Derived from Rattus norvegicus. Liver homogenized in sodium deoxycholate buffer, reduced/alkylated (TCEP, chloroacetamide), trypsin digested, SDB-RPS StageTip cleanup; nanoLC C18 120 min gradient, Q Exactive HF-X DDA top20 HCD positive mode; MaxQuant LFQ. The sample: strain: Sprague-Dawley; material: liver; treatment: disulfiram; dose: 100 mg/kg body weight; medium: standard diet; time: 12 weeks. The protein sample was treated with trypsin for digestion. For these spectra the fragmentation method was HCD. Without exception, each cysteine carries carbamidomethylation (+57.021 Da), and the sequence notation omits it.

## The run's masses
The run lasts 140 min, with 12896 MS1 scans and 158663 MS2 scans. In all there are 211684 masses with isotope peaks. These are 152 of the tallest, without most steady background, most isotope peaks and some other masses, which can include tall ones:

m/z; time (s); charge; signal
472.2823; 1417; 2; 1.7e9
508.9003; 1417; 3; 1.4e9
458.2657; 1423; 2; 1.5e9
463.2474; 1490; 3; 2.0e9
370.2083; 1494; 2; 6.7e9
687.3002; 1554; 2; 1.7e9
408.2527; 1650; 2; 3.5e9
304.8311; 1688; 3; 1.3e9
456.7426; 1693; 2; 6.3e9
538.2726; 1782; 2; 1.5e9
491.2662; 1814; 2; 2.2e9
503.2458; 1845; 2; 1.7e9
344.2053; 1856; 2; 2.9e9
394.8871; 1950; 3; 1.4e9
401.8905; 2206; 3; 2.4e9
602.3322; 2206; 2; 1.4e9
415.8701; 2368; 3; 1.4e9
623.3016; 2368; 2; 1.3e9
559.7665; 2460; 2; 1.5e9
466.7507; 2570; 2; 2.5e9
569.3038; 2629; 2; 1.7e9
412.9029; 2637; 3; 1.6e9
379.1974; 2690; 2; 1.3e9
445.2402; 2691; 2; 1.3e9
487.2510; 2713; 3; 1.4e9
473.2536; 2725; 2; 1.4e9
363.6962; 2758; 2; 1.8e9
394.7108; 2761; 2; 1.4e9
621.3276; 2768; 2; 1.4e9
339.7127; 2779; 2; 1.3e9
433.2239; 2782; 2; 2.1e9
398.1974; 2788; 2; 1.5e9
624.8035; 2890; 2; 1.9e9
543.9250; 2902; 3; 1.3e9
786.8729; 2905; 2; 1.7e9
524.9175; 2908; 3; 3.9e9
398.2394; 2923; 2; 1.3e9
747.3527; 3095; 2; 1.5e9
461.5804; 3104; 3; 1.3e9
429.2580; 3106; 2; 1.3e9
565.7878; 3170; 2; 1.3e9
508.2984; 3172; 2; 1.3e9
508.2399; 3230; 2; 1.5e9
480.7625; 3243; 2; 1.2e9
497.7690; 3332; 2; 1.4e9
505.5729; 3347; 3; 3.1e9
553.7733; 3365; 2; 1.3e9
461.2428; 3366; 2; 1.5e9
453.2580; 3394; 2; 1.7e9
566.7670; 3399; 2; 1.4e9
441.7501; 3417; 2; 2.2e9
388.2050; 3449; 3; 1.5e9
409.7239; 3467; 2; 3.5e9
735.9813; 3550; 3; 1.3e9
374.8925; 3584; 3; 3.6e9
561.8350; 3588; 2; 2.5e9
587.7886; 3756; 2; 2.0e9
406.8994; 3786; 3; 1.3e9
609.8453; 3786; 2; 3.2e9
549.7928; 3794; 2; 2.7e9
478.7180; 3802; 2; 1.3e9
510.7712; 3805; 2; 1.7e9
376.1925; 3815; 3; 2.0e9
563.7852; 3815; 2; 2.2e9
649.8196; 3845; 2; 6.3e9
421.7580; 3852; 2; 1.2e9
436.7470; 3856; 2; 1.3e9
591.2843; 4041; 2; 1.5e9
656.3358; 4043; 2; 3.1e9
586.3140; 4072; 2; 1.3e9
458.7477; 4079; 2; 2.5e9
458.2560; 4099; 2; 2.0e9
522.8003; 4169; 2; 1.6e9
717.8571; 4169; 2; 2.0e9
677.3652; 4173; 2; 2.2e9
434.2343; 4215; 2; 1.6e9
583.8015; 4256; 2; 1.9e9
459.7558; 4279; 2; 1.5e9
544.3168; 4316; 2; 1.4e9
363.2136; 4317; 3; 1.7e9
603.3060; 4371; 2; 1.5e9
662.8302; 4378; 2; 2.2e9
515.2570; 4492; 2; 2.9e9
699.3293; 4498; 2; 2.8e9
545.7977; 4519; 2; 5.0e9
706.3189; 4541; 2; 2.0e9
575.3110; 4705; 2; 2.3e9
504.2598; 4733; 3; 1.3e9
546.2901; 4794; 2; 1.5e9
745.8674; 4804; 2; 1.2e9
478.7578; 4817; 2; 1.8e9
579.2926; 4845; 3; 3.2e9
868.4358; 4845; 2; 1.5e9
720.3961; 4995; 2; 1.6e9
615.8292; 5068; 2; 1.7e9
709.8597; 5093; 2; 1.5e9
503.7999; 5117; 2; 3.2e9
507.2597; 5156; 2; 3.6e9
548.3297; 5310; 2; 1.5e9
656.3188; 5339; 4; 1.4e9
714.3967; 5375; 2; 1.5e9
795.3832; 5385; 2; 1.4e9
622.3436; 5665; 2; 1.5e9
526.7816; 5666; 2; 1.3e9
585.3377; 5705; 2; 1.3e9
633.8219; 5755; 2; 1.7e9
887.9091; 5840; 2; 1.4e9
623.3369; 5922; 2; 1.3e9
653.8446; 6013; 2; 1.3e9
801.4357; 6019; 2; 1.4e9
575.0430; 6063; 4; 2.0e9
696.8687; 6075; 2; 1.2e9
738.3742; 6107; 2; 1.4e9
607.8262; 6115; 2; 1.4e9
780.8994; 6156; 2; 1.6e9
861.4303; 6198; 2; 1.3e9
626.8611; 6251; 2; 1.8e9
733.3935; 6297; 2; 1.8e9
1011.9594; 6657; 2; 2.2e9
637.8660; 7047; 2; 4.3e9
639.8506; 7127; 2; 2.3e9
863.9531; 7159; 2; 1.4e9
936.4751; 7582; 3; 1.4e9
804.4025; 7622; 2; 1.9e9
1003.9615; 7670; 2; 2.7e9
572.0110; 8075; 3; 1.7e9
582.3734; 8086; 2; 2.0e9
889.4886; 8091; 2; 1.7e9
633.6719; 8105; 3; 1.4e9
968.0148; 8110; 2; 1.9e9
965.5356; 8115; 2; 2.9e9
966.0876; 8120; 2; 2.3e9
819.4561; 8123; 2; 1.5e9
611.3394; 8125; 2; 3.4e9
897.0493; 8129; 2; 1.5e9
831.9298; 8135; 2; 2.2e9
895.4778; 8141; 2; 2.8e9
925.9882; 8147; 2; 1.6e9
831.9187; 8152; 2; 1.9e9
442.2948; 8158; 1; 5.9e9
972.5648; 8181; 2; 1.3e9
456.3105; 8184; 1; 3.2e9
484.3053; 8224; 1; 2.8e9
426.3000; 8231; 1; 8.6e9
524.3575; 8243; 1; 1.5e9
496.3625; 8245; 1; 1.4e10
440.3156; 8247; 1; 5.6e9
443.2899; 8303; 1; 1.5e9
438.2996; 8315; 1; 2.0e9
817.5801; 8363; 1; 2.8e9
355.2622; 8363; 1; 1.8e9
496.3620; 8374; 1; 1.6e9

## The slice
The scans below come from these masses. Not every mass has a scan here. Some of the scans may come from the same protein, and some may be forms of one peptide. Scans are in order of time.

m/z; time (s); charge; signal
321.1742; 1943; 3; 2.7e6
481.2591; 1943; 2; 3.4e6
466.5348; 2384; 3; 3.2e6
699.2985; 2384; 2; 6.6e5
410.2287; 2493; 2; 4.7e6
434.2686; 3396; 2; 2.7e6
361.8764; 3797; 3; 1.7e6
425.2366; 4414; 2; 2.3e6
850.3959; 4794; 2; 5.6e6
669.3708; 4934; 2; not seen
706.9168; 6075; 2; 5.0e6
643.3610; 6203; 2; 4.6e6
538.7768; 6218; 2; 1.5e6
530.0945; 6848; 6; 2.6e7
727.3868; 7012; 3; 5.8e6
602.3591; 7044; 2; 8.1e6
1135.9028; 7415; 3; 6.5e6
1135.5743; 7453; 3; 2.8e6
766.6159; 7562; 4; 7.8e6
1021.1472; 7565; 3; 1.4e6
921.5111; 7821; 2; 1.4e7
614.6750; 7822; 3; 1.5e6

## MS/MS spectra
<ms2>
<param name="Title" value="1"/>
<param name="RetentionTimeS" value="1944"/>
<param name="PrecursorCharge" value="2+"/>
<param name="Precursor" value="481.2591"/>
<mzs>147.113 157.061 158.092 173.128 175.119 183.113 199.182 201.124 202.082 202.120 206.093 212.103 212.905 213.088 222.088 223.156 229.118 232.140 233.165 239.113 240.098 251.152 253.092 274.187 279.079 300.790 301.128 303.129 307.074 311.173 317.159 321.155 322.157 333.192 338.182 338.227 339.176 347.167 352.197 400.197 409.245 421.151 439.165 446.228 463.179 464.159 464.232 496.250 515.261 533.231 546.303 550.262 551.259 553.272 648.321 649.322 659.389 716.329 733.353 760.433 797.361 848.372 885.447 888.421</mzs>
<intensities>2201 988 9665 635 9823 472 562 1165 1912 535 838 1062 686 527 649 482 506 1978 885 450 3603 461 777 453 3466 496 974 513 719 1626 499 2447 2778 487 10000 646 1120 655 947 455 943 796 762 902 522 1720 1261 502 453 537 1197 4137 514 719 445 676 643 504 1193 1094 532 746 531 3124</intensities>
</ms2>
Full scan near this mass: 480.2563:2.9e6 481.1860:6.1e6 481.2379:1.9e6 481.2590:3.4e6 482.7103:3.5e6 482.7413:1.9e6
Peaks accounted for: y1 +K = 147.113, y3 +YV = 409.245, y4 +H = 546.303, y5 +L = 659.389, y6 +T = 760.433, b2 +SN = 202.082, b3 +T = 303.129, b5 +LH = 553.272, b6 +Y = 716.329
Call: SNTLHYVK
Assignment confidence: 90%
Close rivals: none
From: Xaa-Pro aminopeptidase 3 (Xpnpep3, B5DEQ3)

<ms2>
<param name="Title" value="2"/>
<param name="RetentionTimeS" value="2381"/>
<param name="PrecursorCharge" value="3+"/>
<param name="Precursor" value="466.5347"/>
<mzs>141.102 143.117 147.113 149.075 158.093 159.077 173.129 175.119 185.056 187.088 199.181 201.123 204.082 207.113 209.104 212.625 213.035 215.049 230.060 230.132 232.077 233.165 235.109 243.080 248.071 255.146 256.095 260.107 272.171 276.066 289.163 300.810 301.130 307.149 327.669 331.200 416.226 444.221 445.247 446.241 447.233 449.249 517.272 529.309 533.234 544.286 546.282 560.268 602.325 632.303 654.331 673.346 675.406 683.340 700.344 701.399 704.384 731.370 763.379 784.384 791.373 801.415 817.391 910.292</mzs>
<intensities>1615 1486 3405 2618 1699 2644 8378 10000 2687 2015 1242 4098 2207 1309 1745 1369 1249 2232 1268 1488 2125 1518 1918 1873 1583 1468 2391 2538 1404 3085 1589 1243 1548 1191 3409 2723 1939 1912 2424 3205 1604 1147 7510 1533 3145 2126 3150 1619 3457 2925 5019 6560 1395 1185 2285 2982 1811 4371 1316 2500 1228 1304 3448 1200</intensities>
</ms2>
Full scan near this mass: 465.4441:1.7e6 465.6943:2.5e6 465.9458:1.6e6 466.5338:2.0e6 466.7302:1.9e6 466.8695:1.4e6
Peaks accounted for: y1 +R = 175.119, y2 +P = 272.171, y5 +ASS = 517.272, y6 +H = 654.331, y6^2 = 327.669, y7 +Y = 817.391, b2 +DC = 276.066, y1-NH3 = 158.093, y2-NH3 = 255.146, a2 = 248.071
Call: DCAAYYHASSPR
Assignment confidence: 99%
Close rivals: none
From: Protein ABHD1 (Abhd1, Q5RK23)

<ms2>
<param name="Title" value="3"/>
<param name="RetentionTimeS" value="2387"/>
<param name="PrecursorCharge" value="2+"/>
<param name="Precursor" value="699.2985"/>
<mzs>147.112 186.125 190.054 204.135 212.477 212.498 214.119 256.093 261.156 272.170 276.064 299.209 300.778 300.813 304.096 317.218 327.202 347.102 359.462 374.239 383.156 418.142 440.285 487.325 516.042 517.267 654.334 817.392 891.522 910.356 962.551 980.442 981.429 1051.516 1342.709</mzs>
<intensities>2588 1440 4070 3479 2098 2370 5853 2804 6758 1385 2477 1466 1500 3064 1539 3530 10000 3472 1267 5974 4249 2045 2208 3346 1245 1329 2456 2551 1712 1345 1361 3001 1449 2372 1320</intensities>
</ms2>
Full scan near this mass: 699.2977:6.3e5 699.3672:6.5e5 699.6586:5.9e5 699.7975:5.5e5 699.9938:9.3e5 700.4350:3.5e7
Same neutral mass as scan 2, in a different charge state and at about the same time. The peaks in common include that scan's b2, y2, y5, y6 and y7.
Peaks accounted for: y2 +PR = 272.170, y5 +ASS = 517.267, y6 +H = 654.334, y7 +Y = 817.392, y8 +Y = 980.442, y9 +A = 1051.516, b2 +DC = 276.064, b3 +A = 347.102, b4 +A = 418.142
Call: DCAAYYHASSPR
Assignment confidence: 99%
Close rivals: none
From: Protein ABHD1 (Abhd1, Q5RK23)

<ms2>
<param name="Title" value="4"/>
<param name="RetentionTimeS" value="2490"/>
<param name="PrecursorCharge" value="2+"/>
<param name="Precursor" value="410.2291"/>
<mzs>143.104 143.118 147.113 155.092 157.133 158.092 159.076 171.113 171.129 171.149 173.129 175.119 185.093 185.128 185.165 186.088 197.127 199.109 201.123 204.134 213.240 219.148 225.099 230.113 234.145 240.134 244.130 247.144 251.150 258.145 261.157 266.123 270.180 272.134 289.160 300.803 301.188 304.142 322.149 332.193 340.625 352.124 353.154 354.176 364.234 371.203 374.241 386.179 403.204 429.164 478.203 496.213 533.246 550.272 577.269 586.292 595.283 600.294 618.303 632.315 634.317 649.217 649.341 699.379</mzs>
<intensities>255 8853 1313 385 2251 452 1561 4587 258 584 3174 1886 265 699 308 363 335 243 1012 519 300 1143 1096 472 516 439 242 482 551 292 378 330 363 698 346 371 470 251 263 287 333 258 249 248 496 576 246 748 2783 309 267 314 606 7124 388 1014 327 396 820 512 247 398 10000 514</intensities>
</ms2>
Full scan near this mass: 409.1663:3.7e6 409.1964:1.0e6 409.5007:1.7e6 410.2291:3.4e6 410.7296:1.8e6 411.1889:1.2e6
Peaks accounted for: y1 +R = 175.119, y2 +N = 289.160, y3 +N = 403.204, y4 +F = 550.272, y5 +V = 649.341, b2 +AV = 171.113, b3 +V = 270.180, y1-NH3 = 158.092, y2-NH3 = 272.134, y3-NH3 = 386.179, y4-NH3 = 533.246, y5-NH3 = 632.315, a2 = 143.118, int VF-CO = 219.148, int VF = 247.144
Call: AVVFNNR
Assignment confidence: 98%
Close rivals: none
From: Protein ABHD1 (Abhd1, Q5RK23)

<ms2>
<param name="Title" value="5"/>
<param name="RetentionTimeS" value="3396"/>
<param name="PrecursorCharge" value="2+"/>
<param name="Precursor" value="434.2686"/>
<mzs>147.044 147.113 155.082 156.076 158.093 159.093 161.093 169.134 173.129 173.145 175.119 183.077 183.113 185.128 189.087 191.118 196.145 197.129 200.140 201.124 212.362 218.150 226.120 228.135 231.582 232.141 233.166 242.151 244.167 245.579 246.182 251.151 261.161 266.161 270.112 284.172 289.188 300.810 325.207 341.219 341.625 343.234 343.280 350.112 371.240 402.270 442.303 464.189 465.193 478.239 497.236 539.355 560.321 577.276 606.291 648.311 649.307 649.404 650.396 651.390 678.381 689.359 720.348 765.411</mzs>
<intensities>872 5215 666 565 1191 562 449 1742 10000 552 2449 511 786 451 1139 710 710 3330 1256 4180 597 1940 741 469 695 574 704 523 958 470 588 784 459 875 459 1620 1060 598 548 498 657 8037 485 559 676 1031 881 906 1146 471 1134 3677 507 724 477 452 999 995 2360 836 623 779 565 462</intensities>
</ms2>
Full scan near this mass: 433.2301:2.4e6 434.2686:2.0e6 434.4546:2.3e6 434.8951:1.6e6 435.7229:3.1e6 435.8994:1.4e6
Peaks accounted for: y1 +K = 147.113, y2 +V = 246.182, y3 +P = 343.234, y4 +V = 442.303, y5 +P = 539.355, b2 +SL = 201.124, b2-H2O = 183.113, a2 = 173.129, int PV-CO = 169.134, int PV = 197.129, int QP = 226.120, int LQ = 242.151
Call: SLQPVPVK
Assignment confidence: 99%
Close rivals: none
From: Xaa-Pro aminopeptidase 3 (Xpnpep3, B5DEQ3)

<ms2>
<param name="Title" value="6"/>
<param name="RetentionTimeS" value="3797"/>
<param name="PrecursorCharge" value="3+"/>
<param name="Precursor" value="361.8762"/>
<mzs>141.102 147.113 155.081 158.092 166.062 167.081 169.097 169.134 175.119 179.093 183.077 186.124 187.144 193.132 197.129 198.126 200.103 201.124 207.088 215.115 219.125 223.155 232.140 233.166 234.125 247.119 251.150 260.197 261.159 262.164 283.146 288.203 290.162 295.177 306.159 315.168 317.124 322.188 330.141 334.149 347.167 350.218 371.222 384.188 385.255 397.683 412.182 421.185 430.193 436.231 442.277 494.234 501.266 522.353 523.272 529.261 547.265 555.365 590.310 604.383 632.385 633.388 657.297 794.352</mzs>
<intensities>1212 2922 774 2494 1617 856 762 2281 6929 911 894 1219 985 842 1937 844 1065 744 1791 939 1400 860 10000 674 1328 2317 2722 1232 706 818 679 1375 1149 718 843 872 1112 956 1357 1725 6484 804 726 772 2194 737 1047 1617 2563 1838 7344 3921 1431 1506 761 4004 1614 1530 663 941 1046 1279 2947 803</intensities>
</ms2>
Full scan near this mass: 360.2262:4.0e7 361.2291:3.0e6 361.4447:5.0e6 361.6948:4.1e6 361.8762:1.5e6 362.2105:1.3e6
Peaks accounted for: y1 +R = 175.119, y2 +L = 288.203, y3 +P = 385.255, y3^2 = 193.132, y4 +G = 442.277, y5 +L = 555.365, b2 +KG = 186.124, b3 +E = 315.168, b4 +D = 430.193, b5 +V = 529.261, y1-NH3 = 158.092, b2-NH3 = 169.097, b4-H2O = 412.182, b4-NH3^2 = 207.088, a5 = 501.266
Call: KGEDVLGPLR
Assignment confidence: 99%
Close rivals: none
From: Methionine--tRNA ligase, cytoplasmic (Mars1, D3Z941)

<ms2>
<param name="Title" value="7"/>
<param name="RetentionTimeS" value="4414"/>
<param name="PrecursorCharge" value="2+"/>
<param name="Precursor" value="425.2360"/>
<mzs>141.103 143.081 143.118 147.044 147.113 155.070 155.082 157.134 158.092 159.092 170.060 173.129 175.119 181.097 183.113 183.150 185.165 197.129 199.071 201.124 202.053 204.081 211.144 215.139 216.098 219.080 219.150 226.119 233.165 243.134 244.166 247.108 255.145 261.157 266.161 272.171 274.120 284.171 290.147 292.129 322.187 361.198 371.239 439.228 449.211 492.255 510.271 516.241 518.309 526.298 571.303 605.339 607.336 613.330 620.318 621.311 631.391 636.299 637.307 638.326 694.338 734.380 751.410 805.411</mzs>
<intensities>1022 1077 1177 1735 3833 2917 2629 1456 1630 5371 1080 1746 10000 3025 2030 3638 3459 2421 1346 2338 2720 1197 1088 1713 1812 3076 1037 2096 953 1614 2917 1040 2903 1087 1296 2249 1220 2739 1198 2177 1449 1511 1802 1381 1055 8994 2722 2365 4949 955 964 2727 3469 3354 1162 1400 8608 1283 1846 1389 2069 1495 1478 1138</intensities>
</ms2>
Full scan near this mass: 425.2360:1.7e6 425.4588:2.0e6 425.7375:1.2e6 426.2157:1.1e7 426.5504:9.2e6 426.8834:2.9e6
Peaks accounted for: y1 +R = 175.119, y2 +P = 272.171, y3 +V = 371.239, y4 +F = 518.309, y5 +L = 631.391, b2 +AM(ox) = 219.080, y1-NH3 = 158.092, y2-NH3 = 255.145, b2-CH4SO = 155.082
Call: AM(ox)LFVPR
Assignment confidence: 99%
Close rivals: none
From: Xaa-Pro aminopeptidase 3 (Xpnpep3, B5DEQ3)

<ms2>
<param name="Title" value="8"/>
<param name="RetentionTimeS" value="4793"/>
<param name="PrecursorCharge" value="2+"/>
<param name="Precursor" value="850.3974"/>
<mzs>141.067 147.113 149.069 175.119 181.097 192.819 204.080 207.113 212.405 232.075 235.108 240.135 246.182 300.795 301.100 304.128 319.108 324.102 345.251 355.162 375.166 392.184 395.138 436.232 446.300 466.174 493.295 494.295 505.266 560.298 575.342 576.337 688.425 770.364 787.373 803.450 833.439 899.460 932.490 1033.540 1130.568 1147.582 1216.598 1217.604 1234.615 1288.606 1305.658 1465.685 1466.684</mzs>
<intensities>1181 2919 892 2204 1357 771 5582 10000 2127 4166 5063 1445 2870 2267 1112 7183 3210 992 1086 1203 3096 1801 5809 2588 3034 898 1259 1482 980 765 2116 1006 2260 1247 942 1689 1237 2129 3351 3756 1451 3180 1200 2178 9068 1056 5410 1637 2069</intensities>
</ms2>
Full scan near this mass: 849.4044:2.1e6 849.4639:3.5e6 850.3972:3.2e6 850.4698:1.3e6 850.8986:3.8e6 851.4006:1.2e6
Peaks accounted for: y1 +K = 147.113, y2 +V = 246.182, y3 +V = 345.251, y4 +T = 446.300, y5 +E = 575.342, y6 +L = 688.425, y7 +D = 803.450, y8 +E = 932.490, y9 +T = 1033.540, y10 +N = 1147.582, y11 +S = 1234.615, y12 +A = 1305.658, y13 +C = 1465.685, b2 +AY = 235.108, b3 +C = 395.138, b4 +A = 466.174, y10-NH3 = 1130.568, y11-H2O = 1216.598, y11-NH3 = 1217.604, a2 = 207.113, int CA-CO = 204.080, int CA = 232.075, int CAS = 319.108, int YC = 324.102, y13 M+1 = 1466.684
Call: AYCASNTEDLETVVK
Assignment confidence: 99%
Close rivals: none
From: Protein ABHD1 (Abhd1, Q5RK23)

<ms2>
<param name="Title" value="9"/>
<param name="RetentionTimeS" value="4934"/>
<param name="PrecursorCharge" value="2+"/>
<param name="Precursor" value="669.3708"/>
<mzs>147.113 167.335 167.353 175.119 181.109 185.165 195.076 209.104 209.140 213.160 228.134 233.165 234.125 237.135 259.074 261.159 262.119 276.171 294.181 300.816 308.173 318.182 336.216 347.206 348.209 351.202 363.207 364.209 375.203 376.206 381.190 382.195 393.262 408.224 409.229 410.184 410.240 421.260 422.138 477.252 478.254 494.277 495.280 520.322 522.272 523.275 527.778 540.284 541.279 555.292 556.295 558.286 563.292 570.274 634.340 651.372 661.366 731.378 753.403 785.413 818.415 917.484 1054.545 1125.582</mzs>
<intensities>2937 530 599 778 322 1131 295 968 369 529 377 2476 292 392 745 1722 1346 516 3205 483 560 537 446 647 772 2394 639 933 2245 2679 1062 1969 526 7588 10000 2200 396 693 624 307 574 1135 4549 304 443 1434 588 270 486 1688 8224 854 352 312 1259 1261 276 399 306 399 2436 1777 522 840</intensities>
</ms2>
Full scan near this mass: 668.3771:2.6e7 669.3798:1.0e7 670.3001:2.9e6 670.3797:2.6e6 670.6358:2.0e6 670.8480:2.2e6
Peaks accounted for: y1 +R = 175.119, y5 = 731.378, y6 +S = 818.415, y7 +V = 917.484, y8 +H = 1054.545, y8^2 = 527.778, y9 +A = 1125.582, y9^2 = 563.292, b2 +LV = 213.160, b4 +AH = 421.260, b5 +V = 520.322, a2 = 185.165, a4 = 393.262
Call: LVAHVSWELQR
Assignment confidence: 90%
Close rivals: none
From: Methionine--tRNA ligase, cytoplasmic (Mars1, D3Z941)

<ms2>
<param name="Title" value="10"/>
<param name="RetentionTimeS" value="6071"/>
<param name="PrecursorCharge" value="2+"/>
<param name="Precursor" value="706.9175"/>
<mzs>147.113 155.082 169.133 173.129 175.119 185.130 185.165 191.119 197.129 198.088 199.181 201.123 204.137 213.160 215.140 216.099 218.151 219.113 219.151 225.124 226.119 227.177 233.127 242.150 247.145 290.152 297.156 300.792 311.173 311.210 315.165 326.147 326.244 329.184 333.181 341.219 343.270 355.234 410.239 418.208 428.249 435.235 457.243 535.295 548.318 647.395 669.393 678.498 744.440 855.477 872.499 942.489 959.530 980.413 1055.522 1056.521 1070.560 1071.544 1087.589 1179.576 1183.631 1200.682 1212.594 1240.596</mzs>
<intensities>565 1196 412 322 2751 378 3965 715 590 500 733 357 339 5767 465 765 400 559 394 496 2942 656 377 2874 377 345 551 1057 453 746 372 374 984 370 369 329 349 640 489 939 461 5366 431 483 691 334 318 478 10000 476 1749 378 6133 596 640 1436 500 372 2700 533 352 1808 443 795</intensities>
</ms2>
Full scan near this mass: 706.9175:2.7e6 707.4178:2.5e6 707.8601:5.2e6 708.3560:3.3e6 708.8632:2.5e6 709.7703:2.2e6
Peaks accounted for: y1 +R = 175.119, y3 +PY = 435.235, y4 +I = 548.318, y6 +PV = 744.440, y7 +Q = 872.499, y8 +S = 959.530, y9 +Q = 1087.589, y10 +L = 1200.682, b2 +VL = 213.160, b3 +L = 326.244, b6 +QSQ = 669.393, y3-NH3 = 418.208, y7-NH3 = 855.477, y9-NH3 = 1070.560, y9-H2O^2 = 535.295, a2 = 185.165, int PV-CO = 169.133, int PV = 197.129, int QS-H2O = 198.088, int LL-CO = 199.181, int QS = 216.099, int QP = 226.119, int LL = 227.177, int LQ = 242.150, int LQS-H2O = 311.173, int LQS = 329.184, int LLQ = 355.234, int LQSQ = 457.243
Call: VLLQSQPVIPYR
Assignment confidence: 99%
Close rivals: none
From: Protein ABHD1 (Abhd1, Q5RK23)

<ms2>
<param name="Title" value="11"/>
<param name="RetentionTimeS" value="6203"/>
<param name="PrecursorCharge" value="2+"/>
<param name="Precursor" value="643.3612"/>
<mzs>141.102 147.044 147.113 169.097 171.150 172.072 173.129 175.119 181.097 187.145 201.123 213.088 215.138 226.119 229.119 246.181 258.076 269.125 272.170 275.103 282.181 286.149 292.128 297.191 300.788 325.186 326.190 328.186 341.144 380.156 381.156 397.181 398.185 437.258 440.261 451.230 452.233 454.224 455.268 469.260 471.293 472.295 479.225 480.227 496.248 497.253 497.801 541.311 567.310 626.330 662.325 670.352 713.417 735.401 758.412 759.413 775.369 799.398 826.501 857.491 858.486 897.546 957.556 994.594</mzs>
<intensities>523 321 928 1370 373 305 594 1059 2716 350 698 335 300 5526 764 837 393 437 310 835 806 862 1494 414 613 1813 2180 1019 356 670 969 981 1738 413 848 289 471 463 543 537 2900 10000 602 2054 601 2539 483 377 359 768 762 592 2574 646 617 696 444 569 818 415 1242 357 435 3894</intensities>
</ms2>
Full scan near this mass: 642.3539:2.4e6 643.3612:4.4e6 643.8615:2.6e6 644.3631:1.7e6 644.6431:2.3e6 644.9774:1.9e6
Peaks accounted for: y1 +K = 147.113, y6 = 713.417, y7 +L = 826.501, y8 +A = 897.546, y9 +P = 994.594, y9^2 = 497.801, b2 +YQ = 292.128, b6 = 670.352, b7 +E = 799.398, b2-NH3 = 275.103
Call: YQPALPENILK
Assignment confidence: 99%
Close rivals: none
From: Glycoprotein-N-acetylgalactosamine 3-beta-galactosyltransferase 1 (C1galt1, Q9JJ05)

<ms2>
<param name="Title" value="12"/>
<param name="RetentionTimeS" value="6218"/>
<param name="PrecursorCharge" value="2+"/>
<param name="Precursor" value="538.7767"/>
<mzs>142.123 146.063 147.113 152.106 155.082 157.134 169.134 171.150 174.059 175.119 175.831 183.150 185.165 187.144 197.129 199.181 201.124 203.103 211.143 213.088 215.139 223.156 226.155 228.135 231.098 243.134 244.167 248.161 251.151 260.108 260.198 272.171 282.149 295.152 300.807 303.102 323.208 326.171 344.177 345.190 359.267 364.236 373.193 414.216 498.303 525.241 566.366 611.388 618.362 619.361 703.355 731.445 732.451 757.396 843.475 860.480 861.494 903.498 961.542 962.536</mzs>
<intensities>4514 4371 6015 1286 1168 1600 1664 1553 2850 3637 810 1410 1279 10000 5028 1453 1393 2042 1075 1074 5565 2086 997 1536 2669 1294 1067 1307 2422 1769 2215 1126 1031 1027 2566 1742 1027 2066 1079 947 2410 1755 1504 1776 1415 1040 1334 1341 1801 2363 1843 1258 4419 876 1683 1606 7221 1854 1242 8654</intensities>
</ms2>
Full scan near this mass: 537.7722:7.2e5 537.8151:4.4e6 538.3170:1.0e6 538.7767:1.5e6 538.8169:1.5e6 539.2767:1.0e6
Peaks accounted for: y1 +K = 147.113, y2 +T = 248.161, y4 +HI = 498.303, y5 +L = 611.388, y7 +EY = 903.498, b1 +(ac)-M = 174.059, b2 +E = 303.102, a1 = 146.063
Call: (ac)-MEYLHITK
Assignment confidence: 99%
Close rivals: none
From: Protein ABHD1 (Abhd1, Q5RK23)
Another precursor seems to contribute: ITELMQVLK, 2+, precursor 537.82. Ions: b2 = 215.139, y2 = 260.198, y3 = 359.267, y5 = 618.362, y6 = 731.445, y8 = 961.542

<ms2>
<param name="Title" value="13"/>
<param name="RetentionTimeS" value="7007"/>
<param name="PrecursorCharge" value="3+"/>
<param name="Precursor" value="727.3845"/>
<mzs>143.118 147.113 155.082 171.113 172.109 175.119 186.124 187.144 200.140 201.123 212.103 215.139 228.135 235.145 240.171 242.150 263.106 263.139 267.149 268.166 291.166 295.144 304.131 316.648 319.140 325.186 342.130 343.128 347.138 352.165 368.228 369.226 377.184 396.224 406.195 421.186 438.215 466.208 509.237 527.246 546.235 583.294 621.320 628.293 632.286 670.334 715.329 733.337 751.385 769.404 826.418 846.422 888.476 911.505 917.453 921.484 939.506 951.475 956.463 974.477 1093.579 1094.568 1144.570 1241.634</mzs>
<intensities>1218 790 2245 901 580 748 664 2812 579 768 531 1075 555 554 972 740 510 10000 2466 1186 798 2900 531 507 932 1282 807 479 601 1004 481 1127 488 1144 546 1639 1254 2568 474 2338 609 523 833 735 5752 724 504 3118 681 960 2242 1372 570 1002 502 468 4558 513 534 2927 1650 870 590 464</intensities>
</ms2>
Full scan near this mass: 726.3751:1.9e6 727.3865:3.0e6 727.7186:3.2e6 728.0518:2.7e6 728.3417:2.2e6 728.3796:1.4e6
Peaks accounted for: y3 +GKS = 291.166, y4 +D = 406.195, y6 +PE = 632.286, y6^2 = 316.648, y7 +T = 733.337, y8 +L = 846.422, y9 +A = 917.453, y10 +G = 974.477, y12 +GL = 1144.570, y13 +P = 1241.634, y13^2 = 621.320, b2 +AV = 171.113, b5 +FQH = 583.294, b6 +S = 670.334, b7 +V = 769.404, b8 +G = 826.418, b9 +L = 939.506, b11 +PG = 1093.579, y7-H2O = 715.329, y10-H2O = 956.463, b7-H2O = 751.385, b9-H2O = 921.484, a2 = 143.118, a9 = 911.505, int GLG = 228.135, int LGA = 242.150, int GLP = 268.166, int GLPG = 325.186, int PED = 342.130, int PGLGA = 396.224, int PEDGK = 527.246
Call: AVFQHSVGLPGLGALTPEDGKS
Assignment confidence: 99%
Close rivals: none
From: Protein ABHD1 (Abhd1, Q5RK23)

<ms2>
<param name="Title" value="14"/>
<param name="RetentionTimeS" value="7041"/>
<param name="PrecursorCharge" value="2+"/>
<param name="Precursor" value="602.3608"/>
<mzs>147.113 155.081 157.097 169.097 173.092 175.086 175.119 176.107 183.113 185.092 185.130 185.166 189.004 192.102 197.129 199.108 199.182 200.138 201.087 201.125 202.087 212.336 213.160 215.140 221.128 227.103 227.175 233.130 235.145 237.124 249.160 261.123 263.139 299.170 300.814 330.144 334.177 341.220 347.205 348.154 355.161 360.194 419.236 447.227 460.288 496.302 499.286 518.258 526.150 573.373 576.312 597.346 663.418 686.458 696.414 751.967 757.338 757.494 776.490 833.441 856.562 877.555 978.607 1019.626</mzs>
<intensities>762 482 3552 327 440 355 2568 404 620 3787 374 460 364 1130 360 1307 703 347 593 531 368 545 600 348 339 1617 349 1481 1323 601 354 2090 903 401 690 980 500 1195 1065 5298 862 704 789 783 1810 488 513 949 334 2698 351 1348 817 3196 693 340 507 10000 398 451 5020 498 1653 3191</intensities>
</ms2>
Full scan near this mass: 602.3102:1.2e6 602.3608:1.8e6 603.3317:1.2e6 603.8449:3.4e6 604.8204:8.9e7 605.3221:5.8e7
Peaks accounted for: y1 +R = 175.119, y3 +TA = 347.205, y4 +I = 460.288, y5 +L = 573.373, y6 +L = 686.458, y7 +A = 757.494, y8 +V = 856.562, y9 +Y = 1019.626, b2 +SP = 185.092, b3 +Y = 348.154, b4 +V = 447.227, b5 +A = 518.258, b3-H2O = 330.144, a2 = 157.097, int TA-H2O = 155.081, int TA = 173.092, int AL = 185.130, int IT-H2O = 197.129, int LL-CO = 199.182, int IT = 215.140, int LL = 227.175, int PY-CO = 233.130, int YV-CO = 235.145, int PY = 261.123, int YV = 263.139, int YVA = 334.177, int PYV = 360.194
Call: SPYVALLITAR
Assignment confidence: 99%
Close rivals: none
From: Protein ABHD1 (Abhd1, Q5RK23)

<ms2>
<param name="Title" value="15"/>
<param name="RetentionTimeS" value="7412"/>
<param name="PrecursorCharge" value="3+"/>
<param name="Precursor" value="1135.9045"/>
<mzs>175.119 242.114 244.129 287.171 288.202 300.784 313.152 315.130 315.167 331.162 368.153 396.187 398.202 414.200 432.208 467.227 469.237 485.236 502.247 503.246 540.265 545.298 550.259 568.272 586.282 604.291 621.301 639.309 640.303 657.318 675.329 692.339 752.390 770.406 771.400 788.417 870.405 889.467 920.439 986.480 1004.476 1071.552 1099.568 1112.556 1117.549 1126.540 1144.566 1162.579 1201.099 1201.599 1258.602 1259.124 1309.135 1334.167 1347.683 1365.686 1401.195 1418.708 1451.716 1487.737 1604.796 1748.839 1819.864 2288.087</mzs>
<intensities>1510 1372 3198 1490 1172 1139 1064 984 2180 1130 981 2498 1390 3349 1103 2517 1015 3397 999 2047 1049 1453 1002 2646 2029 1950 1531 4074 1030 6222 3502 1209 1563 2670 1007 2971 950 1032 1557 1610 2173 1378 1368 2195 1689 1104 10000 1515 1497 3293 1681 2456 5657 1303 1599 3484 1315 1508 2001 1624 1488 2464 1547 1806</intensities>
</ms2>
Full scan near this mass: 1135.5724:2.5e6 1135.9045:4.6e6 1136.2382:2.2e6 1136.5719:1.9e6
Peaks accounted for: y1 +R = 175.119, y2 +L = 288.202, y4 +QE = 545.298, y5 +M(ox) = 692.339, y7 +EV = 920.439, y9 +LE = 1162.579, y11 +GK = 1347.683, y12 +A = 1418.708, y14 +GE = 1604.796, y16 +GS = 1748.839, y17 +A = 1819.864, y22 = 2288.087, y22^2 = 1144.566, y23^2 +I = 1201.099, y24^2 +D = 1258.602, y25^2 +T = 1309.135, y26^2 +I = 1365.686, y27^2 +A = 1401.195, y28^2 +T = 1451.716, b3 +SGV = 244.129, b4 +S = 331.162, b5 +T = 432.208, b6 +A = 503.246, b7 +T = 604.291, b8 +A = 675.329, b9 +I = 788.417, b10 +T = 889.467, b11 +D = 1004.476, y22-CH4SO^2 = 1112.556, b4-H2O = 313.152, b5-H2O = 414.200, b6-H2O = 485.236, b7-H2O = 586.282, b8-H2O = 657.318, b9-H2O = 770.406, b11-H2O = 986.480, b12-H2O = 1099.568, int PSG = 242.114, int GEAG = 315.130, int PSGNL = 469.237, y23^2 M+1 = 1201.599
Call: SGVSTATAITDIPSGNLAGSGEAGKLEEVM(ox)QELR with an M+1 precursor
Assignment confidence: 99%
Close rivals: none
From: a variant or close relative of Coronin-1B (Coro1b, O89046)

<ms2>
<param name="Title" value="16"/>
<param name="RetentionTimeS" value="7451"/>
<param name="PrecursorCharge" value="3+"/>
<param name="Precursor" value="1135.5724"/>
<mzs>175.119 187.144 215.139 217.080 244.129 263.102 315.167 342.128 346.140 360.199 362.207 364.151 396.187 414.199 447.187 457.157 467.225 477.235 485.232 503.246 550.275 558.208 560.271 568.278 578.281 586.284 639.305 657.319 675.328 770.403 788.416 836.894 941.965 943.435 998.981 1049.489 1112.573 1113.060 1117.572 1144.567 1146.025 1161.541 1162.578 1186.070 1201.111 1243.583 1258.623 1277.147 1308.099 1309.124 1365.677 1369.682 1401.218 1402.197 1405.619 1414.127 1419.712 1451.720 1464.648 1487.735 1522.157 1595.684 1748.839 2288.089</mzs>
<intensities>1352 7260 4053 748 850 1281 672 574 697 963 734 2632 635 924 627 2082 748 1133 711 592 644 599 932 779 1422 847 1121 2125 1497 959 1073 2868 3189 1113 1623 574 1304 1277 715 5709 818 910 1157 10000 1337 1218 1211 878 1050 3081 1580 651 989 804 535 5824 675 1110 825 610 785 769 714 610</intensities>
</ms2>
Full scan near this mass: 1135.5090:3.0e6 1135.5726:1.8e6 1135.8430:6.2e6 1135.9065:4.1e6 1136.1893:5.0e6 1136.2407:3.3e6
Peaks accounted for: y1 +R = 175.119, y8 = 1049.489, y9 +L = 1162.578, y16 = 1748.839, y22 = 2288.089, y22^2 = 1144.567, y23^2 +I = 1201.111, y24^2 +D = 1258.623, y25^2 +T = 1309.124, y26^2 +I = 1365.677, y27^2 +A = 1401.218, y28^2 +T = 1451.720, b3 +SGV = 244.129, b6 +STA = 503.246, b8 +TA = 675.328, b9 +I = 788.416, b12 +TDI = 1117.572, y25-CH4SO^2 = 1277.147, b5-H2O = 414.199, b6-H2O = 485.232, b7-H2O = 586.284, b8-H2O = 657.319, b9-H2O = 770.403, b25-H2O^2 = 1113.060
Call: SGVSTATAITDIPSGNLAGSGEAGKLEEVM(ox)QELR
Assignment confidence: 90%
Close rivals: none
From: a variant or close relative of Coronin-1B (Coro1b, O89046)

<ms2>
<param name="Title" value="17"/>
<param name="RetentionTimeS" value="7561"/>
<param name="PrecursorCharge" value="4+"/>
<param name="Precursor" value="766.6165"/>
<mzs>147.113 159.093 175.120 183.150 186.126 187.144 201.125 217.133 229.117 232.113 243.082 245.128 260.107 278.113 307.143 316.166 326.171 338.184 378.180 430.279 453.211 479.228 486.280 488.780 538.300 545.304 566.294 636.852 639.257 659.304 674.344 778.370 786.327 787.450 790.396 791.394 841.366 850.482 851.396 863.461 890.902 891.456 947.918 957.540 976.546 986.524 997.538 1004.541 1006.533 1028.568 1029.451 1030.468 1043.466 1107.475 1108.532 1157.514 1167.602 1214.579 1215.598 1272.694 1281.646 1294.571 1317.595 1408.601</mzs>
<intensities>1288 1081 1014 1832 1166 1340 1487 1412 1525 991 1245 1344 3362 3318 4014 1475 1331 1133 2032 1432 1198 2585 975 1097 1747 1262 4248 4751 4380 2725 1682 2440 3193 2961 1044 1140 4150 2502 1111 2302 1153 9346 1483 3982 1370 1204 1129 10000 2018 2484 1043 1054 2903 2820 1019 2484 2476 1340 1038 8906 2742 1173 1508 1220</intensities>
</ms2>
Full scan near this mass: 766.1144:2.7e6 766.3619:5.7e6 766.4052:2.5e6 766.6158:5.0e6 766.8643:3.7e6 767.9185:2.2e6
Peaks accounted for: y1 +K = 147.113, y2 +C = 307.143, y3 +A = 378.180, y4 +T = 479.228, y5 +C = 639.257, y6 +F = 786.327, y9 +GSL = 1043.466, y10 +N = 1157.514, y11 +H = 1294.571, y12 +N = 1408.601, y14^2 +SW = 841.366, y15^2 +V = 890.902, y16^2 +N = 947.918, y17^2 +Y = 1029.451, b2 +LD = 229.117, b5 +SLH = 566.294, b7 +PD = 778.370, b8 +L = 891.456, b9 +I = 1004.541, b10 +Y = 1167.602, b11 +N = 1281.646, b9-H2O = 986.524, a2 = 201.125, a5 = 538.300, a8 = 863.461, a9 = 976.546, int YN = 278.113, int PDL = 326.171, int SLH = 338.184, int DSLH = 453.211, immonium W = 159.093
Call: LDSLHPDLIYNVSWNHNGSLFCTACK with an M+2 precursor
Assignment confidence: 99%
Close rivals: none
From: Coronin-1B (Coro1b, O89046)

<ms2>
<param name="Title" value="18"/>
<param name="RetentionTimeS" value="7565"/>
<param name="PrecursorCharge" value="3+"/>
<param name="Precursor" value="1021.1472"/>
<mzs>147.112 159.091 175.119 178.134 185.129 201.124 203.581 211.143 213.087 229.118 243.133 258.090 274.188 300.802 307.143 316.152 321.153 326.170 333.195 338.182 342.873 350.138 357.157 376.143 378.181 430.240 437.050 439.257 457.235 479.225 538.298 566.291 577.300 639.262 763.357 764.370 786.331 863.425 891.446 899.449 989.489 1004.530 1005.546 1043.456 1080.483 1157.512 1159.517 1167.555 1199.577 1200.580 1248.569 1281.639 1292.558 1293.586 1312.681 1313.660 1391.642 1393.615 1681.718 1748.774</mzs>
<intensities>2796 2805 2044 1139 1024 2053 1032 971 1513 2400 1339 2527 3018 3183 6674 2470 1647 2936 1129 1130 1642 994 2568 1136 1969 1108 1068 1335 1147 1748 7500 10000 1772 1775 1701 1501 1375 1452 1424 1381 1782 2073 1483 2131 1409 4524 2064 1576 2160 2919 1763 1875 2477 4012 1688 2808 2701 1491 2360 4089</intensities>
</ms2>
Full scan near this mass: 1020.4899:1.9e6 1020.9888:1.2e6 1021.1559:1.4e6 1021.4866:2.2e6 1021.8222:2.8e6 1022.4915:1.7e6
Peaks accounted for: y1 +K = 147.112, y2 +C = 307.143, y3 +A = 378.181, y4 +T = 479.225, y5 +C = 639.262, y6 +F = 786.331, y9 +GSL = 1043.456, y10 +N = 1157.512, y14 = 1681.718, y21^2 = 1248.569, b2 +LD = 229.118, b3 +S = 316.152, b5 +LH = 566.291, b8 +PDL = 891.446, b9 +I = 1004.530, b11 +YN = 1281.639, a2 = 201.124, a5 = 538.298, int PDL = 326.170, int SLH = 338.182, int PDLI = 439.257, immonium W = 159.091
Call: LDSLHPDLIYNVSWNHNGSLFCTACK
Assignment confidence: 99%
Close rivals: none
From: Coronin-1B (Coro1b, O89046)

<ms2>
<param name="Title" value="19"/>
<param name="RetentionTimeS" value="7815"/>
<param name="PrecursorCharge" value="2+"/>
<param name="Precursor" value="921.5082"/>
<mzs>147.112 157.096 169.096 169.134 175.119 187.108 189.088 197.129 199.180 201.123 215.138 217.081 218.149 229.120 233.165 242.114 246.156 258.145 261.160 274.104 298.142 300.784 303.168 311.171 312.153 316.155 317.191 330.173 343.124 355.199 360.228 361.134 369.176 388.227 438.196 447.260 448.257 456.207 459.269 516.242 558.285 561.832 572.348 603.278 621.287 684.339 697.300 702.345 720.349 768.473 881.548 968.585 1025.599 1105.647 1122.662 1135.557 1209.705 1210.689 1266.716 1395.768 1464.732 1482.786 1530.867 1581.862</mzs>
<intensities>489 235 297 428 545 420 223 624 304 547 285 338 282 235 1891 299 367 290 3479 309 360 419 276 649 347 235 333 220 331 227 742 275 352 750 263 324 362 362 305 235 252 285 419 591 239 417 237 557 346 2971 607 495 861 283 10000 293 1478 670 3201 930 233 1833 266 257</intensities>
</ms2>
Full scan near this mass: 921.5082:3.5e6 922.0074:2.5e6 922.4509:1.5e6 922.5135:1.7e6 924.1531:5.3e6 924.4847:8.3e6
Peaks accounted for: y1 +R = 175.119, y2 +A = 246.156, y3 +A = 317.191, y4 +A = 388.227, y5 +A = 459.269, y6 +L = 572.348, y8 +PV = 768.473, y9 +L = 881.548, y10 +S = 968.585, y11 +G = 1025.599, y12 +P = 1122.662, y12^2 = 561.832, y13 +S = 1209.705, y14 +G = 1266.716, y15 +E = 1395.768, y16 +S = 1482.786, y17 +V = 1581.862, b2 +LF = 261.160, b3 +V = 360.228, b4 +S = 447.260, b7 +EGS = 720.349, y12-NH3 = 1105.647, b5-H2O = 558.285, b7-H2O = 702.345, a2 = 233.165, int VS-H2O = 169.096, int PV-CO = 169.134, int VS = 187.108, int SE-CO = 189.088, int PV = 197.129, int SL = 201.123, int SE = 217.081, int GSP = 242.114, int GSL = 258.145, int SEG = 274.104, int PGSL = 355.199, int SEGS = 361.134
Call: LFVSEGSPGSLPVLAAAAR
Assignment confidence: 99%
Close rivals: none
From: Methionine--tRNA ligase, cytoplasmic (Mars1, D3Z941)

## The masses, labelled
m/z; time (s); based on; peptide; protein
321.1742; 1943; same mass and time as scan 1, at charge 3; SNTLHYVK; Xpnpep3
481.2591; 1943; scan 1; SNTLHYVK; Xpnpep3
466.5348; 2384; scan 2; DCAAYYHASSPR; Abhd1
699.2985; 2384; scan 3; DCAAYYHASSPR; Abhd1
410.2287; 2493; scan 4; AVVFNNR; Abhd1
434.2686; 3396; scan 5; SLQPVPVK; Xpnpep3
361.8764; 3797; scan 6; KGEDVLGPLR; Mars1
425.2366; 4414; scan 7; AM(ox)LFVPR; Xpnpep3
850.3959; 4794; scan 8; AYCASNTEDLETVVK; Abhd1
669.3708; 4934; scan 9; LVAHVSWELQR; Mars1
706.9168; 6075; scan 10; VLLQSQPVIPYR; Abhd1
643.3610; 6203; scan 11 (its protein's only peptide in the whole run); YQPALPENILK; C1galt1 (rests on one peptide)
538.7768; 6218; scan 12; (ac)-MEYLHITK; Abhd1
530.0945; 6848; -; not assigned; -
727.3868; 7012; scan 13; AVFQHSVGLPGLGALTPEDGKS; Abhd1
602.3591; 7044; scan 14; SPYVALLITAR; Abhd1
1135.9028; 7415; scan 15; SGVSTATAITDIPSGNLAGSGEAGKLEEVM(ox)QELR with an M+1 precursor; a variant or close relative of Coro1b
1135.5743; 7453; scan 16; SGVSTATAITDIPSGNLAGSGEAGKLEEVM(ox)QELR; a variant or close relative of Coro1b
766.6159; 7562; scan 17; LDSLHPDLIYNVSWNHNGSLFCTACK with an M+2 precursor; Coro1b
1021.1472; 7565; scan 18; LDSLHPDLIYNVSWNHNGSLFCTACK; Coro1b
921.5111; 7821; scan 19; LFVSEGSPGSLPVLAAAAR; Mars1
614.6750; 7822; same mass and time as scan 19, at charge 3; LFVSEGSPGSLPVLAAAAR; Mars1

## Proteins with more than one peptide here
- Scans 1, 5 and 7: 3 peptides of Xaa-Pro aminopeptidase 3 (Xpnpep3, B5DEQ3). These scans cover residues 32-39, 149-155 and 310-317 of its 506 residues.
- Scans 2, 3, 4, 8, 10, 12, 13 and 14: 7 peptides of Protein ABHD1 (Abhd1, Q5RK23). These scans cover residues 1-8, 88-99, 162-168, 180-194, 308-319, 353-363 and 391-412 of its 412 residues.
- Scans 6, 9 and 19: 3 peptides of Methionine--tRNA ligase, cytoplasmic (Mars1, D3Z941). These scans cover residues 3-21, 109-118 and 683-693 of its 979 residues.
- Scans 15, 16, 17 and 18: 2 peptides of Coronin-1B (Coro1b, O89046) or of its close relatives.